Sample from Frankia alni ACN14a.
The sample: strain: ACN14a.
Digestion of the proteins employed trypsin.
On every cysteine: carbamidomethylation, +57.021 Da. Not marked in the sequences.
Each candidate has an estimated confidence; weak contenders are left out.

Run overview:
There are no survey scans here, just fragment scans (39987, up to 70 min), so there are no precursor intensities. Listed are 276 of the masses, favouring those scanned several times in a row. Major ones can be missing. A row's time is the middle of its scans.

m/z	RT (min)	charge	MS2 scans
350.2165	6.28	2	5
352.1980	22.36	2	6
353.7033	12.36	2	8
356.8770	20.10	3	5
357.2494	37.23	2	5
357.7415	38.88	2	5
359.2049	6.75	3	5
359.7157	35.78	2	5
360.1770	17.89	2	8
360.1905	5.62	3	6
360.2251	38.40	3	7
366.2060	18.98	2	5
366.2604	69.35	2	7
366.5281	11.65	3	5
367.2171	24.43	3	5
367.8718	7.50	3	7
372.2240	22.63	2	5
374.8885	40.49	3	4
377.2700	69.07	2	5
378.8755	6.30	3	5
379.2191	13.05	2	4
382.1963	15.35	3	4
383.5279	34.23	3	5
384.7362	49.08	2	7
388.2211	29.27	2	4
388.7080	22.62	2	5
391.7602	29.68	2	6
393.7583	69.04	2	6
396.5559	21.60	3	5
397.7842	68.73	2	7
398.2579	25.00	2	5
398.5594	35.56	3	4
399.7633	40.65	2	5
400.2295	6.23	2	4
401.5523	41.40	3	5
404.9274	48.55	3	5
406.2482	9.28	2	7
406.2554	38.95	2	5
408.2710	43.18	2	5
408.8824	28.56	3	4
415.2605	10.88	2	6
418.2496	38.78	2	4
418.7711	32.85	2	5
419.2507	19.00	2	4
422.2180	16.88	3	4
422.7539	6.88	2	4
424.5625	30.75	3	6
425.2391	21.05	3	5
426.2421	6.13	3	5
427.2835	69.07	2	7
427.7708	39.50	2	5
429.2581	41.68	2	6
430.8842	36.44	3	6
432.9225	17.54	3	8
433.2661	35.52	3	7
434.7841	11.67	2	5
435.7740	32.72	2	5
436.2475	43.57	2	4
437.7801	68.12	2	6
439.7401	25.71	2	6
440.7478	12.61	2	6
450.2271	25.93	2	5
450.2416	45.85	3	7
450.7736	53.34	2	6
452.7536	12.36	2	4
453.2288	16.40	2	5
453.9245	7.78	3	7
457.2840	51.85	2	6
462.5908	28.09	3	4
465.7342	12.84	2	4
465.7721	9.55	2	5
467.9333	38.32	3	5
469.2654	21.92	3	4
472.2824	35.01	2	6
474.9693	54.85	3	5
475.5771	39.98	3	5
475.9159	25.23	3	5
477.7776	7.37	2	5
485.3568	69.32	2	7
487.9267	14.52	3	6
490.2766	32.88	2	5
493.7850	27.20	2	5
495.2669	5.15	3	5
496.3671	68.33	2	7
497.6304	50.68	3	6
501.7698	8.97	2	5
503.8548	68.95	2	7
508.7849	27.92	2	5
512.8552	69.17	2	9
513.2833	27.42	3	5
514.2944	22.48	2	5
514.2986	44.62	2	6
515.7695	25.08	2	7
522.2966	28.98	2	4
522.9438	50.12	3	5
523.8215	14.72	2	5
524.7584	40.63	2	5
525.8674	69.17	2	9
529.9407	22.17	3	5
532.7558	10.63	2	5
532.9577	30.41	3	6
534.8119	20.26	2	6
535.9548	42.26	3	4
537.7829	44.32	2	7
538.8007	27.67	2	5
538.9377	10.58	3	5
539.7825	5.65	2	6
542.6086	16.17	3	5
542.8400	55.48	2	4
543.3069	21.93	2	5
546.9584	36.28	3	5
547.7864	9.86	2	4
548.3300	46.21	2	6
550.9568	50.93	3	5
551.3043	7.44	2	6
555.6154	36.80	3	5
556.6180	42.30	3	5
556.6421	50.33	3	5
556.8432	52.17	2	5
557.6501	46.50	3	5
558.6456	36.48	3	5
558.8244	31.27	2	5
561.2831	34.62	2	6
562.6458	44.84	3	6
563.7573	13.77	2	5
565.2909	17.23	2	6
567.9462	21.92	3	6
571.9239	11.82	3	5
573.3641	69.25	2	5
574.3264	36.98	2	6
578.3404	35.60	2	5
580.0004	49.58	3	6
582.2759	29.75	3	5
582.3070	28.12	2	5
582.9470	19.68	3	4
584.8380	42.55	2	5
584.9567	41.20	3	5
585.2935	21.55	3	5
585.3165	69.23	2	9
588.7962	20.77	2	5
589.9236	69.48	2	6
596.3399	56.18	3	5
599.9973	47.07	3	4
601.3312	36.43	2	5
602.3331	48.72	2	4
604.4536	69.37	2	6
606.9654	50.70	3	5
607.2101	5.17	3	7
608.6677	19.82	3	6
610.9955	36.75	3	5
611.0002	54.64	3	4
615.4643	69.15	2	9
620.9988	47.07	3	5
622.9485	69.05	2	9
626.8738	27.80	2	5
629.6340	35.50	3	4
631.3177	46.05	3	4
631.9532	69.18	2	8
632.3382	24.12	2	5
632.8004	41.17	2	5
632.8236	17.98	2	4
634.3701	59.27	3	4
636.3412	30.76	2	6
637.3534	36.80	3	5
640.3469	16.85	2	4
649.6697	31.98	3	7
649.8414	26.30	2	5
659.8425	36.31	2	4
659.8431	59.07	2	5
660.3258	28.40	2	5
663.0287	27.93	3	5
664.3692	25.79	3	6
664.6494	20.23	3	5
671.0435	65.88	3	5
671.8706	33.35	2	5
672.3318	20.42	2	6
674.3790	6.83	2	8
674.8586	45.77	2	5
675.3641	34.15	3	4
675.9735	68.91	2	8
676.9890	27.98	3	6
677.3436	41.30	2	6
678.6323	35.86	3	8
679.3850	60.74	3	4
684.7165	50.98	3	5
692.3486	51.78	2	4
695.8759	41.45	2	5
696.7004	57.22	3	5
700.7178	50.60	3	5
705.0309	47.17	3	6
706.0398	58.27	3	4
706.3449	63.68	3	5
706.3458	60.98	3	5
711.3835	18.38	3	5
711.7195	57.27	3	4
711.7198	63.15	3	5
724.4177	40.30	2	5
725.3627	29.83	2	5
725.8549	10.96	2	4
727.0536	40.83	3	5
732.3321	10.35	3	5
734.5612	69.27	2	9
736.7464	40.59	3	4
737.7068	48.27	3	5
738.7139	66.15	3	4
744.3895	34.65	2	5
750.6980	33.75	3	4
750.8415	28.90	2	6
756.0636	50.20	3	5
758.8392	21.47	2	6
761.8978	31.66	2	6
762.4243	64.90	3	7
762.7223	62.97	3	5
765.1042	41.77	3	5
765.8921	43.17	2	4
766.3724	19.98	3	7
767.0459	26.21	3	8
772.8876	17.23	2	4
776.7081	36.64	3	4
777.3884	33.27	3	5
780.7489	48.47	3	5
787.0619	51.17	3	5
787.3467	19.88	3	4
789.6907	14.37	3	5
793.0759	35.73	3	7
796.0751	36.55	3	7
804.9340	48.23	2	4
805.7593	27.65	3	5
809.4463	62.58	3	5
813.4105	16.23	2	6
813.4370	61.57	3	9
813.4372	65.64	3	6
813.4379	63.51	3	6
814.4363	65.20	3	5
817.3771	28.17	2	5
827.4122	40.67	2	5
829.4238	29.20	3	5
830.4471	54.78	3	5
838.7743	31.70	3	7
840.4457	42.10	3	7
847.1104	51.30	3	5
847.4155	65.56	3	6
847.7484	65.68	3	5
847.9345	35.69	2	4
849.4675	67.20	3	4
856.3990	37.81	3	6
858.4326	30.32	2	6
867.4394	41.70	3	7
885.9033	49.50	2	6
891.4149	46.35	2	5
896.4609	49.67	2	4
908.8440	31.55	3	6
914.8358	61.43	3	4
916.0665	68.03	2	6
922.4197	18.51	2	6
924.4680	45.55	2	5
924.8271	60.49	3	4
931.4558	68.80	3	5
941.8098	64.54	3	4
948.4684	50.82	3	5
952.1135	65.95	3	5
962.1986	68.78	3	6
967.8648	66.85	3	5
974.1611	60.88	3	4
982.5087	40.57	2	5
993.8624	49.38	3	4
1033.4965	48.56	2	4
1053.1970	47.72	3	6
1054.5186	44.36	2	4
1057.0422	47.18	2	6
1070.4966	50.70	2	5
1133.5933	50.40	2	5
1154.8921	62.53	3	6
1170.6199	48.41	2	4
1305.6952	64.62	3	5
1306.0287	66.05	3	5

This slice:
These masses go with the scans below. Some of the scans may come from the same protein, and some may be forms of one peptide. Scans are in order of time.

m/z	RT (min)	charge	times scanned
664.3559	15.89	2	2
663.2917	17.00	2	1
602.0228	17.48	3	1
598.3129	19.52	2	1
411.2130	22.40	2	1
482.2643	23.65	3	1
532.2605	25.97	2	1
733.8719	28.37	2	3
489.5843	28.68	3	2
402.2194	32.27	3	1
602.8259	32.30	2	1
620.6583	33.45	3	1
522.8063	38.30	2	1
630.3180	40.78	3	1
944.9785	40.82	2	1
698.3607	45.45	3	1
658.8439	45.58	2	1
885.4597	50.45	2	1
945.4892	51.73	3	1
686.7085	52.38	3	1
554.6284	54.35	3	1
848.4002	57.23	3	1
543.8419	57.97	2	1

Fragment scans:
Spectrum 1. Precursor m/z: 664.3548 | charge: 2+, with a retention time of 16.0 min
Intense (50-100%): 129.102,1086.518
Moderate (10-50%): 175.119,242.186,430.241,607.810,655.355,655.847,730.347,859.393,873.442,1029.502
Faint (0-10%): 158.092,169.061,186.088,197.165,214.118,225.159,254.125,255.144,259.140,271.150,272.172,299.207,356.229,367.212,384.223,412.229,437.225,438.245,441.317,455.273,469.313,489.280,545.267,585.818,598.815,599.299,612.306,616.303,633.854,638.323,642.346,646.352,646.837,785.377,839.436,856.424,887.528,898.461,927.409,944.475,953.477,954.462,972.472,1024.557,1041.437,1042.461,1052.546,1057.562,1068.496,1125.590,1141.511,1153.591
Possible peptides:
* LKGGIENADGTPR, 0.99
Fragment ions: 158.092 = y(1)-NH3, 175.119 = y(1), 186.088 = int(NA), 225.159 = b(2)-NH3, 242.186 = b(2), 255.144 = y(2)-NH3, 272.172 = y(2), 299.207 = b(3), 356.229 = b(4), 412.229 = y(4)-H2O, 430.241 = y(4), 441.317 = a(5), 469.313 = b(5), 545.267 = y(5), 599.299 = y(12)-NH3 2+, 607.810 = y(12) 2+, 616.303 = y(6), 730.347 = y(7), 859.393 = y(8), 898.461 = b(9), 954.462 = y(9)-H2O, 972.472 = y(9), 1029.502 = y(10), 1086.518 = y(11), 1125.590 = a(12), 1153.591 = b(12)
Probable second peptide in the scan: NRLAPGTEGGVTR (2+), giving 271.150 = b(2), 455.273 = b(4), 489.280 = y(5), 839.436 = b(8), 873.442 = y(9), 944.475 = y(10), 953.477 = b(10), 1052.546 = b(11), 1057.562 = y(11)

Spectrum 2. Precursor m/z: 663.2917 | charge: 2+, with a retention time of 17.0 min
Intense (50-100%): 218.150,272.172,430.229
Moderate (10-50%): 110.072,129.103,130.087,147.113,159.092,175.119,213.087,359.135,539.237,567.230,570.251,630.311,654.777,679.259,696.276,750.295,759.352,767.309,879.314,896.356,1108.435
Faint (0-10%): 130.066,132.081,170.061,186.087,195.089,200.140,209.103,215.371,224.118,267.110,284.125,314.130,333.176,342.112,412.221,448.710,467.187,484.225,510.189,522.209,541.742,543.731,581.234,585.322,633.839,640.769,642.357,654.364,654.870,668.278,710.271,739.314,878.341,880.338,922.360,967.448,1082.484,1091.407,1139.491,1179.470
Possible peptides:
* WGDAHEAEPDAK, 0.99
Fragment ions: 110.072 = immonium H, 129.103 = y(1)-H2O, 130.087 = y(1)-NH3, 147.113 = y(1), 159.092 = immonium W, 200.140 = y(2)-H2O, 209.103 = int(AH), 213.087 = int(PD), 218.150 = y(2), 267.110 = int(HE), 284.125 = int(PDA), 333.176 = y(3), 359.135 = b(3), 412.221 = y(4)-H2O, 430.229 = y(4), 448.710 = y(8) 2+, 467.187 = int(HEAE), 484.225 = y(9) 2+, 539.237 = a(5), 541.742 = y(10) 2+, 567.230 = b(5), 570.251 = y(11) 2+, 581.234 = b(11)-H2O 2+, 630.311 = y(6), 654.777 = parent-NH3 2+, 668.278 = a(6), 696.276 = b(6), 739.314 = a(7), 759.352 = y(7), 767.309 = b(7), 878.341 = b(8)-H2O, 896.356 = b(8), 967.448 = y(9), 1082.484 = y(10), 1108.435 = b(10), 1139.491 = y(11), 1179.470 = b(11)

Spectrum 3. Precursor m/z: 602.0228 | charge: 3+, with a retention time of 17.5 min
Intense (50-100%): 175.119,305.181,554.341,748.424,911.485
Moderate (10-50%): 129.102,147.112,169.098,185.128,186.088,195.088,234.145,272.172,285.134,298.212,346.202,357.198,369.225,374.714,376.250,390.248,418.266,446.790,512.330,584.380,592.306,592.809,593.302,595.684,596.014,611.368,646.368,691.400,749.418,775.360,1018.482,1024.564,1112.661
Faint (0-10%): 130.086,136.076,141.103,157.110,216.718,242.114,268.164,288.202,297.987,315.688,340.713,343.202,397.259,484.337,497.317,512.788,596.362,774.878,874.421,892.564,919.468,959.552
Possible peptides: none found

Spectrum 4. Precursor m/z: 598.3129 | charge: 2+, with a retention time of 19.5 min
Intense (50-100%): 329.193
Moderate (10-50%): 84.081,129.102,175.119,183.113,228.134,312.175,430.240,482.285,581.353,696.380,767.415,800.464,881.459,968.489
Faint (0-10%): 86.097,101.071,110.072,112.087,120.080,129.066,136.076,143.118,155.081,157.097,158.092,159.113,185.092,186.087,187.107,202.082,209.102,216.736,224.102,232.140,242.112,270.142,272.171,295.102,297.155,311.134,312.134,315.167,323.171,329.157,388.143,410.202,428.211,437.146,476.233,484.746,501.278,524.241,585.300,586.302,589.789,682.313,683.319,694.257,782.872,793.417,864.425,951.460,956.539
Possible peptides:
* GAVSNADVGLHR, 0.99
Fragment ions: 86.097 = immonium L/I, 101.071 = a(2), 110.072 = immonium H, 112.087 = immonium R-NH3, 129.066 = b(2), 129.102 = int(VG-CO), 157.097 = int(VG), 158.092 = y(1)-NH3, 159.113 = int(VS-CO), 175.119 = y(1), 186.087 = int(NA), 187.107 = int(VS), 202.082 = int(SN), 228.134 = b(3), 297.155 = b(4)-H2O, 312.175 = y(2), 315.167 = b(4), 388.143 = int(SNAD), 476.233 = y(9)-NH3 2+, 482.285 = y(4), 484.746 = y(9) 2+, 581.353 = y(5), 696.380 = y(6), 767.415 = y(7), 864.425 = y(8)-NH3, 881.459 = y(8), 951.460 = y(9)-NH3, 968.489 = y(9)

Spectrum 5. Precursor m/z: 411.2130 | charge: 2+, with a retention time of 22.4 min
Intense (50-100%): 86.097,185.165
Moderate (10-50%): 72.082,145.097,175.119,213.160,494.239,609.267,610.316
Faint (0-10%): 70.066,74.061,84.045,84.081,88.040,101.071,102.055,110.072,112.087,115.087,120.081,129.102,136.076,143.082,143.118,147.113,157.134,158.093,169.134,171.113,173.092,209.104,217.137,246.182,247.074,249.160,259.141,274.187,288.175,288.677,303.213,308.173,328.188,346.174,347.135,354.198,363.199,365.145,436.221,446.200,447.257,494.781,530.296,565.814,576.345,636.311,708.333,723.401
Possible peptides:
* LVDMSTR, 0.99
Fragment ions: 72.082 = immonium V, 74.061 = immonium T, 86.097 = immonium L/I, 88.040 = immonium D, 112.087 = immonium R-NH3, 158.093 = y(1)-NH3, 175.119 = y(1), 185.165 = a(2), 213.160 = b(2), 247.074 = int(DM), 259.141 = y(2)-NH3, 328.188 = b(3), 346.174 = y(3)-NH3, 363.199 = y(3), 494.239 = y(4), 609.267 = y(5), 708.333 = y(6)

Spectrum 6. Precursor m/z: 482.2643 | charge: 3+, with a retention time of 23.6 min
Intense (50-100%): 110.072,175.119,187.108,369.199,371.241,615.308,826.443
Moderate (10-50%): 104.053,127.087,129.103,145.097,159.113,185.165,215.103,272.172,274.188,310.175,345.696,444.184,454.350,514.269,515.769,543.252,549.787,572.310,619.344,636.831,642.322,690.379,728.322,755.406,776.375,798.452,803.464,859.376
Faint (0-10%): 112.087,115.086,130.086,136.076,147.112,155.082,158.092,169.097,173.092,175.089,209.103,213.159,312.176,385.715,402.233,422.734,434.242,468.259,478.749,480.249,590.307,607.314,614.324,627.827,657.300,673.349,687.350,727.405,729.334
Possible peptides:
* GRDDVVLAHLGHR, 0.99
Fragment ions: 110.072 = immonium H, 112.087 = immonium R-NH3, 158.092 = y(1)-NH3, 175.119 = y(1), 185.165 = int(VL-CO), 187.108 = int(DV-CO), 209.103 = int(AH), 213.159 = int(VL), 215.103 = int(DV), 310.175 = y(5) 2+, 312.176 = y(2), 345.696 = y(6) 2+, 369.199 = y(3), 402.233 = y(7) 2+, 444.184 = b(4), 543.252 = b(5), 614.324 = a(6), 619.344 = y(5), 642.322 = b(6), 673.349 = y(6)-NH3, 690.379 = y(6), 727.405 = a(7), 755.406 = b(7), 798.452 = a(8), 803.464 = y(7), 826.443 = b(8)

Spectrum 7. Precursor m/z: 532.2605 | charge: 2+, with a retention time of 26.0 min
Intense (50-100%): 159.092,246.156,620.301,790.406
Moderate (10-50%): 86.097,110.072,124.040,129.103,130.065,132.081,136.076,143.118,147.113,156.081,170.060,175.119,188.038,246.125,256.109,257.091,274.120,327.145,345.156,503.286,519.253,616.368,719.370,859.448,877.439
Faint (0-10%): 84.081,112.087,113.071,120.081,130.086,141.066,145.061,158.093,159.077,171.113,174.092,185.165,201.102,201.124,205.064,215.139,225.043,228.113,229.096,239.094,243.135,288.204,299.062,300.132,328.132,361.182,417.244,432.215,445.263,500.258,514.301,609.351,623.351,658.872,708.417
Possible peptides:
* WSAVTSADAR, 0.99
Fragment ions: 112.087 = immonium R-NH3, 141.066 = int(SA-H2O), 143.118 = int(AV-CO), 158.093 = y(1)-NH3, 159.077 = int(SA), 159.092 = immonium W, 171.113 = int(AV), 175.119 = y(1), 201.124 = int(VT), 246.125 = a(2), 246.156 = y(2), 256.109 = b(2)-H2O, 274.120 = b(2), 327.145 = b(3)-H2O, 345.156 = b(3), 361.182 = y(3), 519.253 = y(5), 620.301 = y(6), 719.370 = y(7), 790.406 = y(8), 877.439 = y(9)

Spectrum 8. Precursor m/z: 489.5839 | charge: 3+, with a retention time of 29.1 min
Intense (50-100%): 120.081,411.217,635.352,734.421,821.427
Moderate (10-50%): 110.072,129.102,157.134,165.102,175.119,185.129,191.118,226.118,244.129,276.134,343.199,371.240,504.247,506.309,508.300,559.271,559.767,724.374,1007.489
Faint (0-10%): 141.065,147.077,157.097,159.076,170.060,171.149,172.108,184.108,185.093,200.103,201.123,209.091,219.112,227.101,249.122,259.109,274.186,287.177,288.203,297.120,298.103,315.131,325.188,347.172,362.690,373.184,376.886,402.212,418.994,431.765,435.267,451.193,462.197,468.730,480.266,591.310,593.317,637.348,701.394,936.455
Possible peptides:
* LAFQADPSEHPVR, 0.99
Fragment ions: 110.072 = immonium H, 120.081 = immonium F, 157.097 = int(PS-CO), 157.134 = a(2), 172.108 = int(QA-CO), 175.119 = y(1), 185.093 = int(PS), 185.129 = b(2), 191.118 = int(AF-CO), 200.103 = int(QA), 219.112 = int(AF), 274.186 = y(2), 276.134 = int(FQ), 315.131 = int(QAD), 347.172 = int(AFQ), 362.690 = y(6) 2+, 371.240 = y(3), 402.212 = y(7)-H2O 2+, 411.217 = y(7) 2+, 451.193 = int(PSEH), 462.197 = int(FQAD), 468.730 = y(8) 2+, 504.247 = y(9) 2+, 508.300 = y(4), 559.271 = y(10)-H2O 2+, 559.767 = y(10)-NH3 2+, 637.348 = y(5), 724.374 = y(6), 821.427 = y(7), 936.455 = y(8), 1007.489 = y(9)
Probable second peptide in the scan: DKVEAFIR (2+), giving 244.129 = b(2), 288.203 = y(2), 343.199 = b(3), 506.309 = y(4), 635.352 = y(5), 734.421 = y(6)

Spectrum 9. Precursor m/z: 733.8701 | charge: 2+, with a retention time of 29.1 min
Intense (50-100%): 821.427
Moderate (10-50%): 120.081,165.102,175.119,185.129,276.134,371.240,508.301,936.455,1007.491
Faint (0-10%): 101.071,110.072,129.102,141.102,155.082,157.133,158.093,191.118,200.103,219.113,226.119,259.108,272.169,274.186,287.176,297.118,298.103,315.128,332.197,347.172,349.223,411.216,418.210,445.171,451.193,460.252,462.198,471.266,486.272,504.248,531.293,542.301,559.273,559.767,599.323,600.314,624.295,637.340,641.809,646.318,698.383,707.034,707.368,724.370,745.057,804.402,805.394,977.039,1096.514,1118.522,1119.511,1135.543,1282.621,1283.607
The same neutral mass as scan 8, in a different charge state and at about the same time. The peaks in common include scan 8's y(4), y(5), y(6), y(7), y(7) 2+, y(8), y(9) and y(9) 2+.
Possible peptides:
* LAFQADPSEHPVR, 0.99
Fragment ions: 101.071 = immonium Q, 110.072 = immonium H, 120.081 = immonium F, 157.133 = a(2), 158.093 = y(1)-NH3, 175.119 = y(1), 185.129 = b(2), 191.118 = int(AF-CO), 200.103 = int(QA), 219.113 = int(AF), 274.186 = y(2), 276.134 = int(FQ), 315.128 = int(QAD), 332.197 = b(3), 347.172 = int(AFQ), 371.240 = y(3), 411.216 = y(7) 2+, 418.210 = int(AFQA), 451.193 = int(PSEH), 460.252 = b(4), 462.198 = int(FQAD), 504.248 = y(9) 2+, 508.301 = y(4), 531.293 = b(5), 559.273 = y(10)-H2O 2+, 559.767 = y(10)-NH3 2+, 637.340 = y(5), 641.809 = y(11) 2+, 646.318 = b(6), 724.370 = y(6), 804.402 = y(7)-NH3, 821.427 = y(7), 936.455 = y(8), 1007.491 = y(9), 1096.514 = b(10), 1118.522 = y(10)-NH3, 1135.543 = y(10), 1282.621 = y(11)

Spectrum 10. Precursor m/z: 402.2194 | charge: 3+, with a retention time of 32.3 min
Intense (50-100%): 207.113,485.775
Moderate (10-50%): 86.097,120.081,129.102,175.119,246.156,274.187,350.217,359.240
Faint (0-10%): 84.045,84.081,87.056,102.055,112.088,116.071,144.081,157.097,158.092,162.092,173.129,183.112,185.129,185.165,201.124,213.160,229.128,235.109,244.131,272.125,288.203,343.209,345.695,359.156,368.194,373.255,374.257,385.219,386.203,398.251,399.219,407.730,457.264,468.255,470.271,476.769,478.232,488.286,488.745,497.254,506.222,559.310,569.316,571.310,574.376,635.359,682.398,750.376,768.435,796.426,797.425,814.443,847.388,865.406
Possible peptides:
* SFGVDLSRPAR, 0.99
Fragment ions: 86.097 = immonium L/I, 112.088 = immonium R-NH3, 120.081 = immonium F, 129.102 = int(GV-CO), 157.097 = int(GV), 158.092 = y(1)-NH3, 173.129 = int(LS-CO), 175.119 = y(1), 183.112 = int(LS-H2O), 201.124 = int(LS), 207.113 = a(2), 229.128 = y(2)-NH3, 235.109 = b(2), 246.156 = y(2), 272.125 = int(GVD), 343.209 = y(3), 350.217 = y(6) 2+, 399.219 = y(7)-NH3 2+, 407.730 = y(7) 2+, 457.264 = y(8) 2+, 476.769 = y(9)-H2O 2+, 478.232 = a(5), 485.775 = y(9) 2+, 506.222 = b(5), 559.310 = y(10) 2+, 569.316 = y(5)-NH3, 682.398 = y(6)-NH3, 797.425 = y(7)-NH3
Probable second peptide in the scan: LVKDDFEIAR (3+), giving 213.160 = b(2), 359.240 = y(3), 488.286 = y(4), 571.310 = b(5), 750.376 = y(6), 865.406 = y(7)

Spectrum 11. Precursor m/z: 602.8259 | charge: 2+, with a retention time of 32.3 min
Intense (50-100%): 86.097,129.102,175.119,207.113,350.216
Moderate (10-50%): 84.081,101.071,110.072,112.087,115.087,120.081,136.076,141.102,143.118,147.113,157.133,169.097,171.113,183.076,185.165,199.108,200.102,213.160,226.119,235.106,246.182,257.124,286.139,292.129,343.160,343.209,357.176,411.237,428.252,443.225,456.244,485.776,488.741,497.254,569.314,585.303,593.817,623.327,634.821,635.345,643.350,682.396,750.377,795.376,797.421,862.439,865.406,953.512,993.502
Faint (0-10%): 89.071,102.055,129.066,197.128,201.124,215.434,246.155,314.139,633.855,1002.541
Same neutral mass as scan 10, in a different charge state and at about the same time. Shared peaks include scan 10's b(2), y(1), y(2), y(3), y(6) 2+ and y(9) 2+.
Possible peptides:
* SFGVDLSRPAR, 0.99
Fragment ions: 86.097 = immonium L/I, 112.087 = immonium R-NH3, 120.081 = immonium F, 175.119 = y(1), 207.113 = a(2), 235.106 = b(2), 246.155 = y(2), 292.129 = b(3), 343.209 = y(3), 350.216 = y(6) 2+, 485.776 = y(9) 2+, 569.314 = y(5)-NH3, 593.817 = parent-H2O 2+, 682.396 = y(6)-NH3, 797.421 = y(7)-NH3, 862.439 = b(8), 953.512 = y(9)-NH3

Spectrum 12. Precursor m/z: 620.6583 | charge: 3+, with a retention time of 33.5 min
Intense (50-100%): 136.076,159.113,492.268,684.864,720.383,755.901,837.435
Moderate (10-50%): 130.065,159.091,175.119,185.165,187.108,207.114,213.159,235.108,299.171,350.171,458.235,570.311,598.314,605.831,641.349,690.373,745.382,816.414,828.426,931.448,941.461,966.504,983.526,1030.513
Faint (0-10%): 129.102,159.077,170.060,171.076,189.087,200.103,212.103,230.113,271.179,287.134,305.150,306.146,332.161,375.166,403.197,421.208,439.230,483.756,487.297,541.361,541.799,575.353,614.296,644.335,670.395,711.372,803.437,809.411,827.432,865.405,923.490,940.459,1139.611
Possible peptides:
* SVYAASAAGVPSEELPRR, 0.99
Fragment ions: 136.076 = immonium Y, 159.077 = int(AS), 159.113 = a(2), 175.119 = y(1), 187.108 = b(2), 200.103 = int(AAG), 207.114 = int(YA-CO), 212.103 = int(AAS-H2O), 230.113 = int(AAS), 235.108 = int(YA), 271.179 = y(4) 2+, 287.134 = int(SAAG), 299.171 = int(AAGV), 306.146 = int(YAA), 332.161 = b(3)-H2O, 350.171 = b(3), 403.197 = b(4)-H2O, 421.208 = b(4), 483.756 = y(8)-NH3 2+, 492.268 = y(8) 2+, 541.361 = y(4), 541.799 = y(9) 2+, 570.311 = y(10) 2+, 605.831 = y(11) 2+, 641.349 = y(12) 2+, 670.395 = y(5), 684.864 = y(13) 2+, 711.372 = y(14)-H2O 2+, 720.383 = y(14) 2+, 755.901 = y(15) 2+, 828.426 = y(16)-H2O 2+, 837.435 = y(16) 2+, 966.504 = y(8)-NH3, 983.526 = y(8), 1139.611 = y(10)

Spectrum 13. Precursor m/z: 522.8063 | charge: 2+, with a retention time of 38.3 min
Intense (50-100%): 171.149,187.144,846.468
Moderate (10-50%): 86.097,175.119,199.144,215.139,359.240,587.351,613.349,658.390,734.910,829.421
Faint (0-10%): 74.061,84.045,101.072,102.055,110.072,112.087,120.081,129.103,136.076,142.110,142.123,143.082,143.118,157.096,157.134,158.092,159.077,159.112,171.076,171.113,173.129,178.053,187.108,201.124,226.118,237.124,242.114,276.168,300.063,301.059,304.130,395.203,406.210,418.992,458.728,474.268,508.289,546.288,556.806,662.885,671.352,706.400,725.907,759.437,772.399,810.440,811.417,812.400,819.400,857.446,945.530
Possible peptides:
* VVSTALDLAR, 0.99
Fragment ions: 74.061 = immonium T, 86.097 = immonium L/I, 112.087 = immonium R-NH3, 158.092 = y(1)-NH3, 159.112 = int(VS-CO), 171.149 = a(2), 175.119 = y(1), 187.108 = int(VS), 199.144 = b(2), 359.240 = y(3), 474.268 = y(4), 587.351 = y(5), 658.390 = y(6), 759.437 = y(7), 846.468 = y(8), 945.530 = y(9)
Probable second peptide in the scan: TIGTYLYGR (2+), giving 215.139 = b(2), 395.203 = y(3), 508.289 = y(4), 671.352 = y(5), 772.399 = y(6), 829.421 = y(7)

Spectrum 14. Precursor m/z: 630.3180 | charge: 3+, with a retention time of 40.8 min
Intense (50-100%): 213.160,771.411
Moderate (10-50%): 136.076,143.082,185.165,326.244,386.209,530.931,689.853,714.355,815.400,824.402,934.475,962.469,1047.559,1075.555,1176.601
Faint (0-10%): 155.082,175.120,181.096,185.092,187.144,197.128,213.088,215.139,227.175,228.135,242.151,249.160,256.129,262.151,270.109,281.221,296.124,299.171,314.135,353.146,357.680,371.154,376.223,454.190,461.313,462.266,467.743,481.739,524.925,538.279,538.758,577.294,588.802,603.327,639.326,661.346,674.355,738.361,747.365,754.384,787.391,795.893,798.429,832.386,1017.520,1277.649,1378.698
Possible peptides:
* AAVGPDTTTLFTHDTVSR, 0.99
Fragment ions: 143.082 = b(2), 175.120 = y(1), 228.135 = int(AVG), 242.151 = b(3), 262.151 = y(2), 270.109 = int(GPD), 296.124 = int(PDT-H2O), 299.171 = b(4), 314.135 = int(PDT), 357.680 = y(6) 2+, 371.154 = int(GPDT), 462.266 = y(4), 481.739 = y(8) 2+, 538.279 = y(9) 2+, 577.294 = y(5), 588.802 = y(10) 2+, 639.326 = y(11) 2+, 689.853 = y(12) 2+, 714.355 = y(6), 738.361 = y(13)-H2O 2+, 747.365 = y(13) 2+, 795.893 = y(14) 2+, 815.400 = y(7), 824.402 = y(15) 2+, 962.469 = y(8), 1075.555 = y(9), 1176.601 = y(10), 1277.649 = y(11), 1378.698 = y(12)

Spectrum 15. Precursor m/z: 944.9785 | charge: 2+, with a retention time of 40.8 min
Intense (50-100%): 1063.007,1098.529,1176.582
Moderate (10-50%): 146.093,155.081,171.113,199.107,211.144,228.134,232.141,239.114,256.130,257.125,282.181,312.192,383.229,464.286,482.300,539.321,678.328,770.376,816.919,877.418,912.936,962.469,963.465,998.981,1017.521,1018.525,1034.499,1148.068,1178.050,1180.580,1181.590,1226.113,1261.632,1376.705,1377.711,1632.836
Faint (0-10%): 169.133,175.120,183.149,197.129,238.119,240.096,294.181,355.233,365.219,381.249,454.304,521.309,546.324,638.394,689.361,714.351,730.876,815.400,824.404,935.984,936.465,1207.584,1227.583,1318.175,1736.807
The same neutral mass as scan 14, at another charge and at about the same time. The peaks in common include scan 14's y(1), y(6), y(7), y(8) and y(15) 2+.
Possible peptides:
* AAVGPDTTTLFTHDTVSR, 0.90
Fragment ions: 175.120 = y(1), 714.351 = y(6), 815.400 = y(7), 824.404 = y(15) 2+, 936.465 = parent-NH3 2+, 962.469 = y(8)
Probable second peptide in the scan: QQPGTPVYGADLDAAGTVK (2+), giving 257.125 = b(2), 546.324 = y(6), 1017.521 = y(11), 1180.580 = y(12), 1376.705 = y(14)

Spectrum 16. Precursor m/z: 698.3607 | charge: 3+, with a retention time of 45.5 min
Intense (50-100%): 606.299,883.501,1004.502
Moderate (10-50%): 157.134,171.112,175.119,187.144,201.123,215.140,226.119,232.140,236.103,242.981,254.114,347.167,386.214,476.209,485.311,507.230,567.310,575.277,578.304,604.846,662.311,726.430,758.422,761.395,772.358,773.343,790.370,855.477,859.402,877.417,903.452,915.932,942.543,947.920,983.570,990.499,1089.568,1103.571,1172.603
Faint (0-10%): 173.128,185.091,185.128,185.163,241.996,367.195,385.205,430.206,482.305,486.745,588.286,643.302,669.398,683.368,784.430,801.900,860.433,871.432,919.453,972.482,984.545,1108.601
Possible peptides:
* HGSGPAVPSSLVTLQSVEDGR, 0.99
Fragment ions: 171.112 = int(AV), 173.128 = int(SL-CO), 175.119 = y(1), 185.091 = int(PS), 187.144 = int(TL-CO), 201.123 = int(SL), 215.140 = int(TL), 226.119 = int(GPA), 232.140 = y(2), 347.167 = y(3), 385.205 = int(PSSL), 430.206 = b(10)-H2O 2+, 476.209 = y(4), 486.745 = b(11)-H2O 2+, 507.230 = b(6), 575.277 = y(5), 578.304 = a(7), 588.286 = b(7)-H2O, 606.299 = b(7), 662.311 = y(6), 773.343 = y(7)-NH3, 859.402 = b(10)-H2O, 877.417 = b(10), 903.452 = y(8), 972.482 = b(11)-H2O, 990.499 = b(11), 1004.502 = y(9), 1089.568 = b(12), 1103.571 = y(10), 1172.603 = b(13)-H2O
Probable second peptide in the scan: RGLSVGVVDPQKEPFPLPR (3+), giving 482.305 = y(4), 726.430 = y(6), 855.477 = y(7), 883.501 = b(9), 983.570 = y(8)

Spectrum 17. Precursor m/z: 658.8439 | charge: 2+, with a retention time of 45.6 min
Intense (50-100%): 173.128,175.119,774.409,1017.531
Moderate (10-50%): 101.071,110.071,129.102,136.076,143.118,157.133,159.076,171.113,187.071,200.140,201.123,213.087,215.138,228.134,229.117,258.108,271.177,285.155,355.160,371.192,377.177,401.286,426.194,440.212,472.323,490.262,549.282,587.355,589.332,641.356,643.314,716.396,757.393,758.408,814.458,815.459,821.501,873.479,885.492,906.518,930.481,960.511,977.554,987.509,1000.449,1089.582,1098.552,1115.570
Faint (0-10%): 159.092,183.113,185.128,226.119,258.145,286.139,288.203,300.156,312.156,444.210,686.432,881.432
Possible peptides:
* ADLGSVNAVLSDR, 0.99
Fragment ions: 159.076 = a(2), 175.119 = y(1), 187.071 = b(2), 258.145 = int(LGS), 286.139 = int(DLG), 300.156 = b(3), 377.177 = y(3), 426.194 = b(5)-H2O, 444.210 = b(5), 490.262 = y(4), 589.332 = y(5), 774.409 = y(7), 873.479 = y(8), 960.511 = y(9), 1017.531 = y(10)
Probable second peptide in the scan: NLGFAGGNNLALR (2+), giving 228.134 = b(2), 285.155 = b(3), 288.203 = y(2), 472.323 = y(4), 814.458 = y(8), 885.492 = y(9), 1089.582 = y(11)

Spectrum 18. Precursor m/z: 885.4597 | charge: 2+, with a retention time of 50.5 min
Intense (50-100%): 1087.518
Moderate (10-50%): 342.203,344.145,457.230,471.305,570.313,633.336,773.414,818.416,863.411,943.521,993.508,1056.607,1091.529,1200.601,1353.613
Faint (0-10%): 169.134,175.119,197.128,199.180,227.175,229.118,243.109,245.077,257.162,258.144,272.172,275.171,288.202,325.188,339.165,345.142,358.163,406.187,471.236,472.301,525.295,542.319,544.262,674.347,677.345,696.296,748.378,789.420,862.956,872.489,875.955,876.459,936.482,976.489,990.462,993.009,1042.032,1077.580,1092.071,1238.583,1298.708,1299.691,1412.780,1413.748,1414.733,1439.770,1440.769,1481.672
Possible peptides:
* LLDEVLPGDGQPTYPR, 0.99
Fragment ions: 175.119 = y(1), 199.180 = a(2), 227.175 = b(2), 272.172 = y(2), 342.203 = b(3), 344.145 = int(DEV), 358.163 = int(LDE), 457.230 = int(LDEV), 542.319 = a(5), 544.262 = y(10) 2+, 570.313 = b(5), 633.336 = y(5), 818.416 = y(7), 876.459 = parent-H2O 2+, 990.462 = y(9), 1087.518 = y(10), 1200.601 = y(11)
Probable second peptide in the scan: QNLDNQIAVVQEEIR (2+), giving 243.109 = b(2), 288.202 = y(2), 674.347 = y(5), 773.414 = y(6), 872.489 = y(7), 943.521 = y(8), 1056.607 = y(9), 1298.708 = y(11)

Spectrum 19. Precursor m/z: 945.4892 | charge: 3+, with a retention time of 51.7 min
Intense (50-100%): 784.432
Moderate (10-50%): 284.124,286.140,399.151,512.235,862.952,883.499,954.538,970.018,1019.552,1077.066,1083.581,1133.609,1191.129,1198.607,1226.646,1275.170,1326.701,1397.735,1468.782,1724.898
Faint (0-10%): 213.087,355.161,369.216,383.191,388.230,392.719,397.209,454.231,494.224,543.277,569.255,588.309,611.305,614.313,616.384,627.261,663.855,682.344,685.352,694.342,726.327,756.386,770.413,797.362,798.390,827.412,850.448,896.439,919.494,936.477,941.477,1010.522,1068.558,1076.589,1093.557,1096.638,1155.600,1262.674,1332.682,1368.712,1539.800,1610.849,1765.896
Possible peptides:
* VADPADLDVTINAAAAKDEAVPVAENVR, 0.99
Fragment ions: 213.087 = int(DP), 284.124 = int(ADP), 286.140 = b(3), 355.161 = int(ADPA), 383.191 = b(4), 388.230 = y(3), 392.719 = y(7) 2+, 397.209 = int(PADL), 399.151 = int(DPAD), 454.231 = b(5), 512.235 = int(PADLD), 569.255 = b(6), 588.309 = y(5), 611.305 = int(PADLDV), 663.855 = y(12) 2+, 682.344 = b(7), 770.413 = y(15) 2+, 784.432 = y(7), 797.362 = b(8), 850.448 = y(25) 3+, 862.952 = y(17) 2+, 883.499 = y(8), 896.439 = b(9), 919.494 = y(18) 2+, 954.538 = y(9), 970.018 = y(19) 2+, 1019.552 = y(20) 2+, 1068.558 = y(21)-NH3 2+, 1077.066 = y(21) 2+, 1083.581 = y(10), 1133.609 = y(22) 2+, 1191.129 = y(23) 2+, 1198.607 = y(11), 1226.646 = y(24) 2+, 1275.170 = y(25) 2+, 1326.701 = y(12), 1332.682 = y(26) 2+, 1397.735 = y(13), 1468.782 = y(14), 1539.800 = y(15), 1610.849 = y(16), 1724.898 = y(17)

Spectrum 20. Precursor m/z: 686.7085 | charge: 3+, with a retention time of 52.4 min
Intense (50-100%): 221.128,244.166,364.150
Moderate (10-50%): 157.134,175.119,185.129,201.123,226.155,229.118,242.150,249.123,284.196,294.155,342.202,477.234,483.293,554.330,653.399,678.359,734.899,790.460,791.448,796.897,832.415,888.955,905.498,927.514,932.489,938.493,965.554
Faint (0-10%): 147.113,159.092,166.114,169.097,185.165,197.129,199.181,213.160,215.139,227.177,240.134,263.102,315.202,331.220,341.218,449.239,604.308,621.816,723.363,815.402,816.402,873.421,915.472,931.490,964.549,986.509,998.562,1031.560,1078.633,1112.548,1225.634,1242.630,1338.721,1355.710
Possible peptides:
* TFDLLILDEAHHVAPAAPK, 0.99
Fragment ions: 147.113 = y(1), 169.097 = int(AP), 199.181 = int(LL-CO), 201.123 = int(DL-CO), 221.128 = a(2), 226.155 = y(2)-H2O, 227.177 = int(LL), 229.118 = int(DL), 240.134 = int(APA), 242.150 = y(5) 2+, 244.166 = y(2), 249.123 = b(2), 263.102 = int(FD), 315.202 = y(3), 342.202 = int(DLL), 364.150 = b(3), 449.239 = a(4), 477.234 = b(4), 483.293 = y(5), 554.330 = y(6), 621.816 = y(12) 2+, 653.399 = y(7), 678.359 = y(13) 2+, 734.899 = y(14) 2+, 790.460 = y(8), 791.448 = y(15) 2+, 905.498 = y(17) 2+, 927.514 = y(9), 998.562 = y(10), 1242.630 = y(12), 1355.710 = y(13)

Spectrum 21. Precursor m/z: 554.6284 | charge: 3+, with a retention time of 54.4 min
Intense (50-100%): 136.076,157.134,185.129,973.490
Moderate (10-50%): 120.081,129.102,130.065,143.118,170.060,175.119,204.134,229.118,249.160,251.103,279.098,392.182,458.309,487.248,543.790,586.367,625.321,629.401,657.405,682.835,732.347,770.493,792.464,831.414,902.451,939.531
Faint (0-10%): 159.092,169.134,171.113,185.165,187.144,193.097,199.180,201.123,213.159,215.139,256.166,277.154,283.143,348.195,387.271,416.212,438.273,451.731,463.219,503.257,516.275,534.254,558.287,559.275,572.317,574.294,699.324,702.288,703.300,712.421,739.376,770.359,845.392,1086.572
Possible peptides:
* ALLDYLAAVCRPDGK, 0.99
Fragment ions: 129.102 = y(1)-H2O, 136.076 = immonium Y, 143.118 = int(AV-CO), 157.134 = a(2), 171.113 = int(AV), 185.129 = b(2), 201.123 = int(LD-CO), 204.134 = y(2), 229.118 = int(LD), 249.160 = int(YL-CO), 251.103 = int(DY-CO), 256.166 = int(LAA), 277.154 = int(YL), 279.098 = int(DY), 348.195 = int(YLA), 392.182 = int(LDY), 416.212 = y(4), 451.731 = y(8) 2+, 463.219 = int(DYLA), 487.248 = y(9) 2+, 543.790 = y(10) 2+, 558.287 = b(5)-H2O, 572.317 = y(5), 625.321 = y(11) 2+, 682.835 = y(12) 2+, 732.347 = y(6), 739.376 = y(13) 2+, 831.414 = y(7), 902.451 = y(8), 973.490 = y(9), 1086.572 = y(10)

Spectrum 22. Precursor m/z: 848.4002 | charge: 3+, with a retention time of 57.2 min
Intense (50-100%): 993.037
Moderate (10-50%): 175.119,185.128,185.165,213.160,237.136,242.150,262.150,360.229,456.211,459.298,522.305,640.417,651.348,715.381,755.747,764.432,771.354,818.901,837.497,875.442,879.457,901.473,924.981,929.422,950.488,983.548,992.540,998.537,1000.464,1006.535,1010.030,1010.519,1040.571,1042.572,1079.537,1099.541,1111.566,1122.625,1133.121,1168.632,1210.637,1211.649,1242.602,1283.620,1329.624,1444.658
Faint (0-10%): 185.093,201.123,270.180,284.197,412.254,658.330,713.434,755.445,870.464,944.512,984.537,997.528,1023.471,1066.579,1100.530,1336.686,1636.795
Possible peptides:
* HFVGSGWTGAVDSYEADLEFLSR, 0.98
Fragment ions: 175.119 = y(1), 262.150 = y(2), 456.211 = b(9)-H2O 2+, 522.305 = y(4), 651.348 = y(5), 764.432 = y(6), 771.354 = b(7), 879.457 = y(7), 929.422 = b(9), 950.488 = y(8), 1000.464 = b(10), 1079.537 = y(9), 1099.541 = b(11), 1242.602 = y(10), 1329.624 = y(11), 1444.658 = y(12)

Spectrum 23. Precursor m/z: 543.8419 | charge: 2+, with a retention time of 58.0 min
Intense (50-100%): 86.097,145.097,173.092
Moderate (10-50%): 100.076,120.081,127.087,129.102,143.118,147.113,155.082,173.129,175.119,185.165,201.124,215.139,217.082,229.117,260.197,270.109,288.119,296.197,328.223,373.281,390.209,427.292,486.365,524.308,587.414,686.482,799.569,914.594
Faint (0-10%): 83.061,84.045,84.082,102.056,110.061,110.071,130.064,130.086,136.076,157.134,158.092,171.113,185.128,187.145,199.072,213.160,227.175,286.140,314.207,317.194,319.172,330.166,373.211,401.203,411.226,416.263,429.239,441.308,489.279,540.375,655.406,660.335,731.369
Possible peptides:
* ATDLVTLLLK, 0.99
Fragment ions: 84.082 = immonium K-NH3, 86.097 = immonium L/I, 129.102 = y(1)-H2O, 130.086 = y(1)-NH3, 145.097 = a(2), 147.113 = y(1), 155.082 = b(2)-H2O, 173.092 = b(2), 173.129 = int(VT-CO), 185.165 = int(LV-CO), 187.145 = int(TL-CO), 199.072 = int(TD-H2O), 201.124 = int(VT), 213.160 = int(LV), 215.139 = int(TL), 217.082 = int(TD), 227.175 = int(LL), 229.117 = int(DL), 260.197 = y(2), 270.109 = b(3)-H2O, 288.119 = b(3), 296.197 = int(LVT-H2O), 314.207 = int(LVT), 328.223 = int(TLL), 330.166 = int(TDL), 373.211 = a(4), 373.281 = y(3), 401.203 = b(4), 427.292 = int(LVTL), 441.308 = int(TLLL), 486.365 = y(4), 587.414 = y(5), 686.482 = y(6), 799.569 = y(7), 914.594 = y(8)

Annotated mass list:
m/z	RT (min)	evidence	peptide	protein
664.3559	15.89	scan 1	LKGGIENADGTPR	Helicase (Q0RU19)
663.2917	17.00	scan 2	WGDAHEAEPDAK	Helicase (Q0RU19)
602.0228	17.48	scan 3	unknown	-
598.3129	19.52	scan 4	GAVSNADVGLHR	Helicase (Q0RU19)
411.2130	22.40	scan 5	LVDMSTR	Helicase (Q0RU19)
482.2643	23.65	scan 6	GRDDVVLAHLGHR	Helicase (Q0RU19)
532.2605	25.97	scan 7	WSAVTSADAR	Helicase (Q0RU19)
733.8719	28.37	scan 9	LAFQADPSEHPVR	Helicase (Q0RU19)
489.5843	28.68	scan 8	LAFQADPSEHPVR	Helicase (Q0RU19)
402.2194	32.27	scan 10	SFGVDLSRPAR	Aminocarboxymuconate-semialdehyde decarboxylase (Q0RTX4)
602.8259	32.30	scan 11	SFGVDLSRPAR	Aminocarboxymuconate-semialdehyde decarboxylase (Q0RTX4)
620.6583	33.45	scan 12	SVYAASAAGVPSEELPRR	Aminocarboxymuconate-semialdehyde decarboxylase (Q0RTX4)
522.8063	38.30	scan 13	VVSTALDLAR	Helicase (Q0RU19)
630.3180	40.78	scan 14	AAVGPDTTTLFTHDTVSR	Aminocarboxymuconate-semialdehyde decarboxylase (Q0RTX4)
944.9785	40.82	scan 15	AAVGPDTTTLFTHDTVSR	Aminocarboxymuconate-semialdehyde decarboxylase (Q0RTX4)
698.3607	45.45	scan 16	HGSGPAVPSSLVTLQSVEDGR	Helicase (Q0RU19)
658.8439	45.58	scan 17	ADLGSVNAVLSDR	Helicase (Q0RU19)
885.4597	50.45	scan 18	LLDEVLPGDGQPTYPR	Helicase (Q0RU19)
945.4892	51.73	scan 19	VADPADLDVTINAAAAKDEAVPVAENVR	Helicase (Q0RU19)
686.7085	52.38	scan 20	TFDLLILDEAHHVAPAAPK	Helicase (Q0RU19)
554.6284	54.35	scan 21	ALLDYLAAVCRPDGK	Helicase (Q0RU19)
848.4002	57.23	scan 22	HFVGSGWTGAVDSYEADLEFLSR	Helicase (Q0RU19)
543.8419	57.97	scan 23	ATDLVTLLLK	Helicase (Q0RU19)

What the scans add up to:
- Scans 1, 2, 4, 5, 6, 7, 8, 9, 13, 16, 17, 18, 19, 20, 21, 22 and 23: 16 peptides of Helicase (FRAAL0248, Q0RU19). These scans cover residues 99-119, 165-174, 302-336, 405-417, 460-469, 573-584, 587-601, 652-664, 717-739, 749-761, 771-798, 825-834, 911-930 and 934-945 of its 1159 residues.
- Scans 10, 11, 12, 14 and 15: 3 peptides of Aminocarboxymuconate-semialdehyde decarboxylase (FRAAL0296, Q0RTX4). These scans cover residues 54-71, 277-287 and 342-359 of its 391 residues.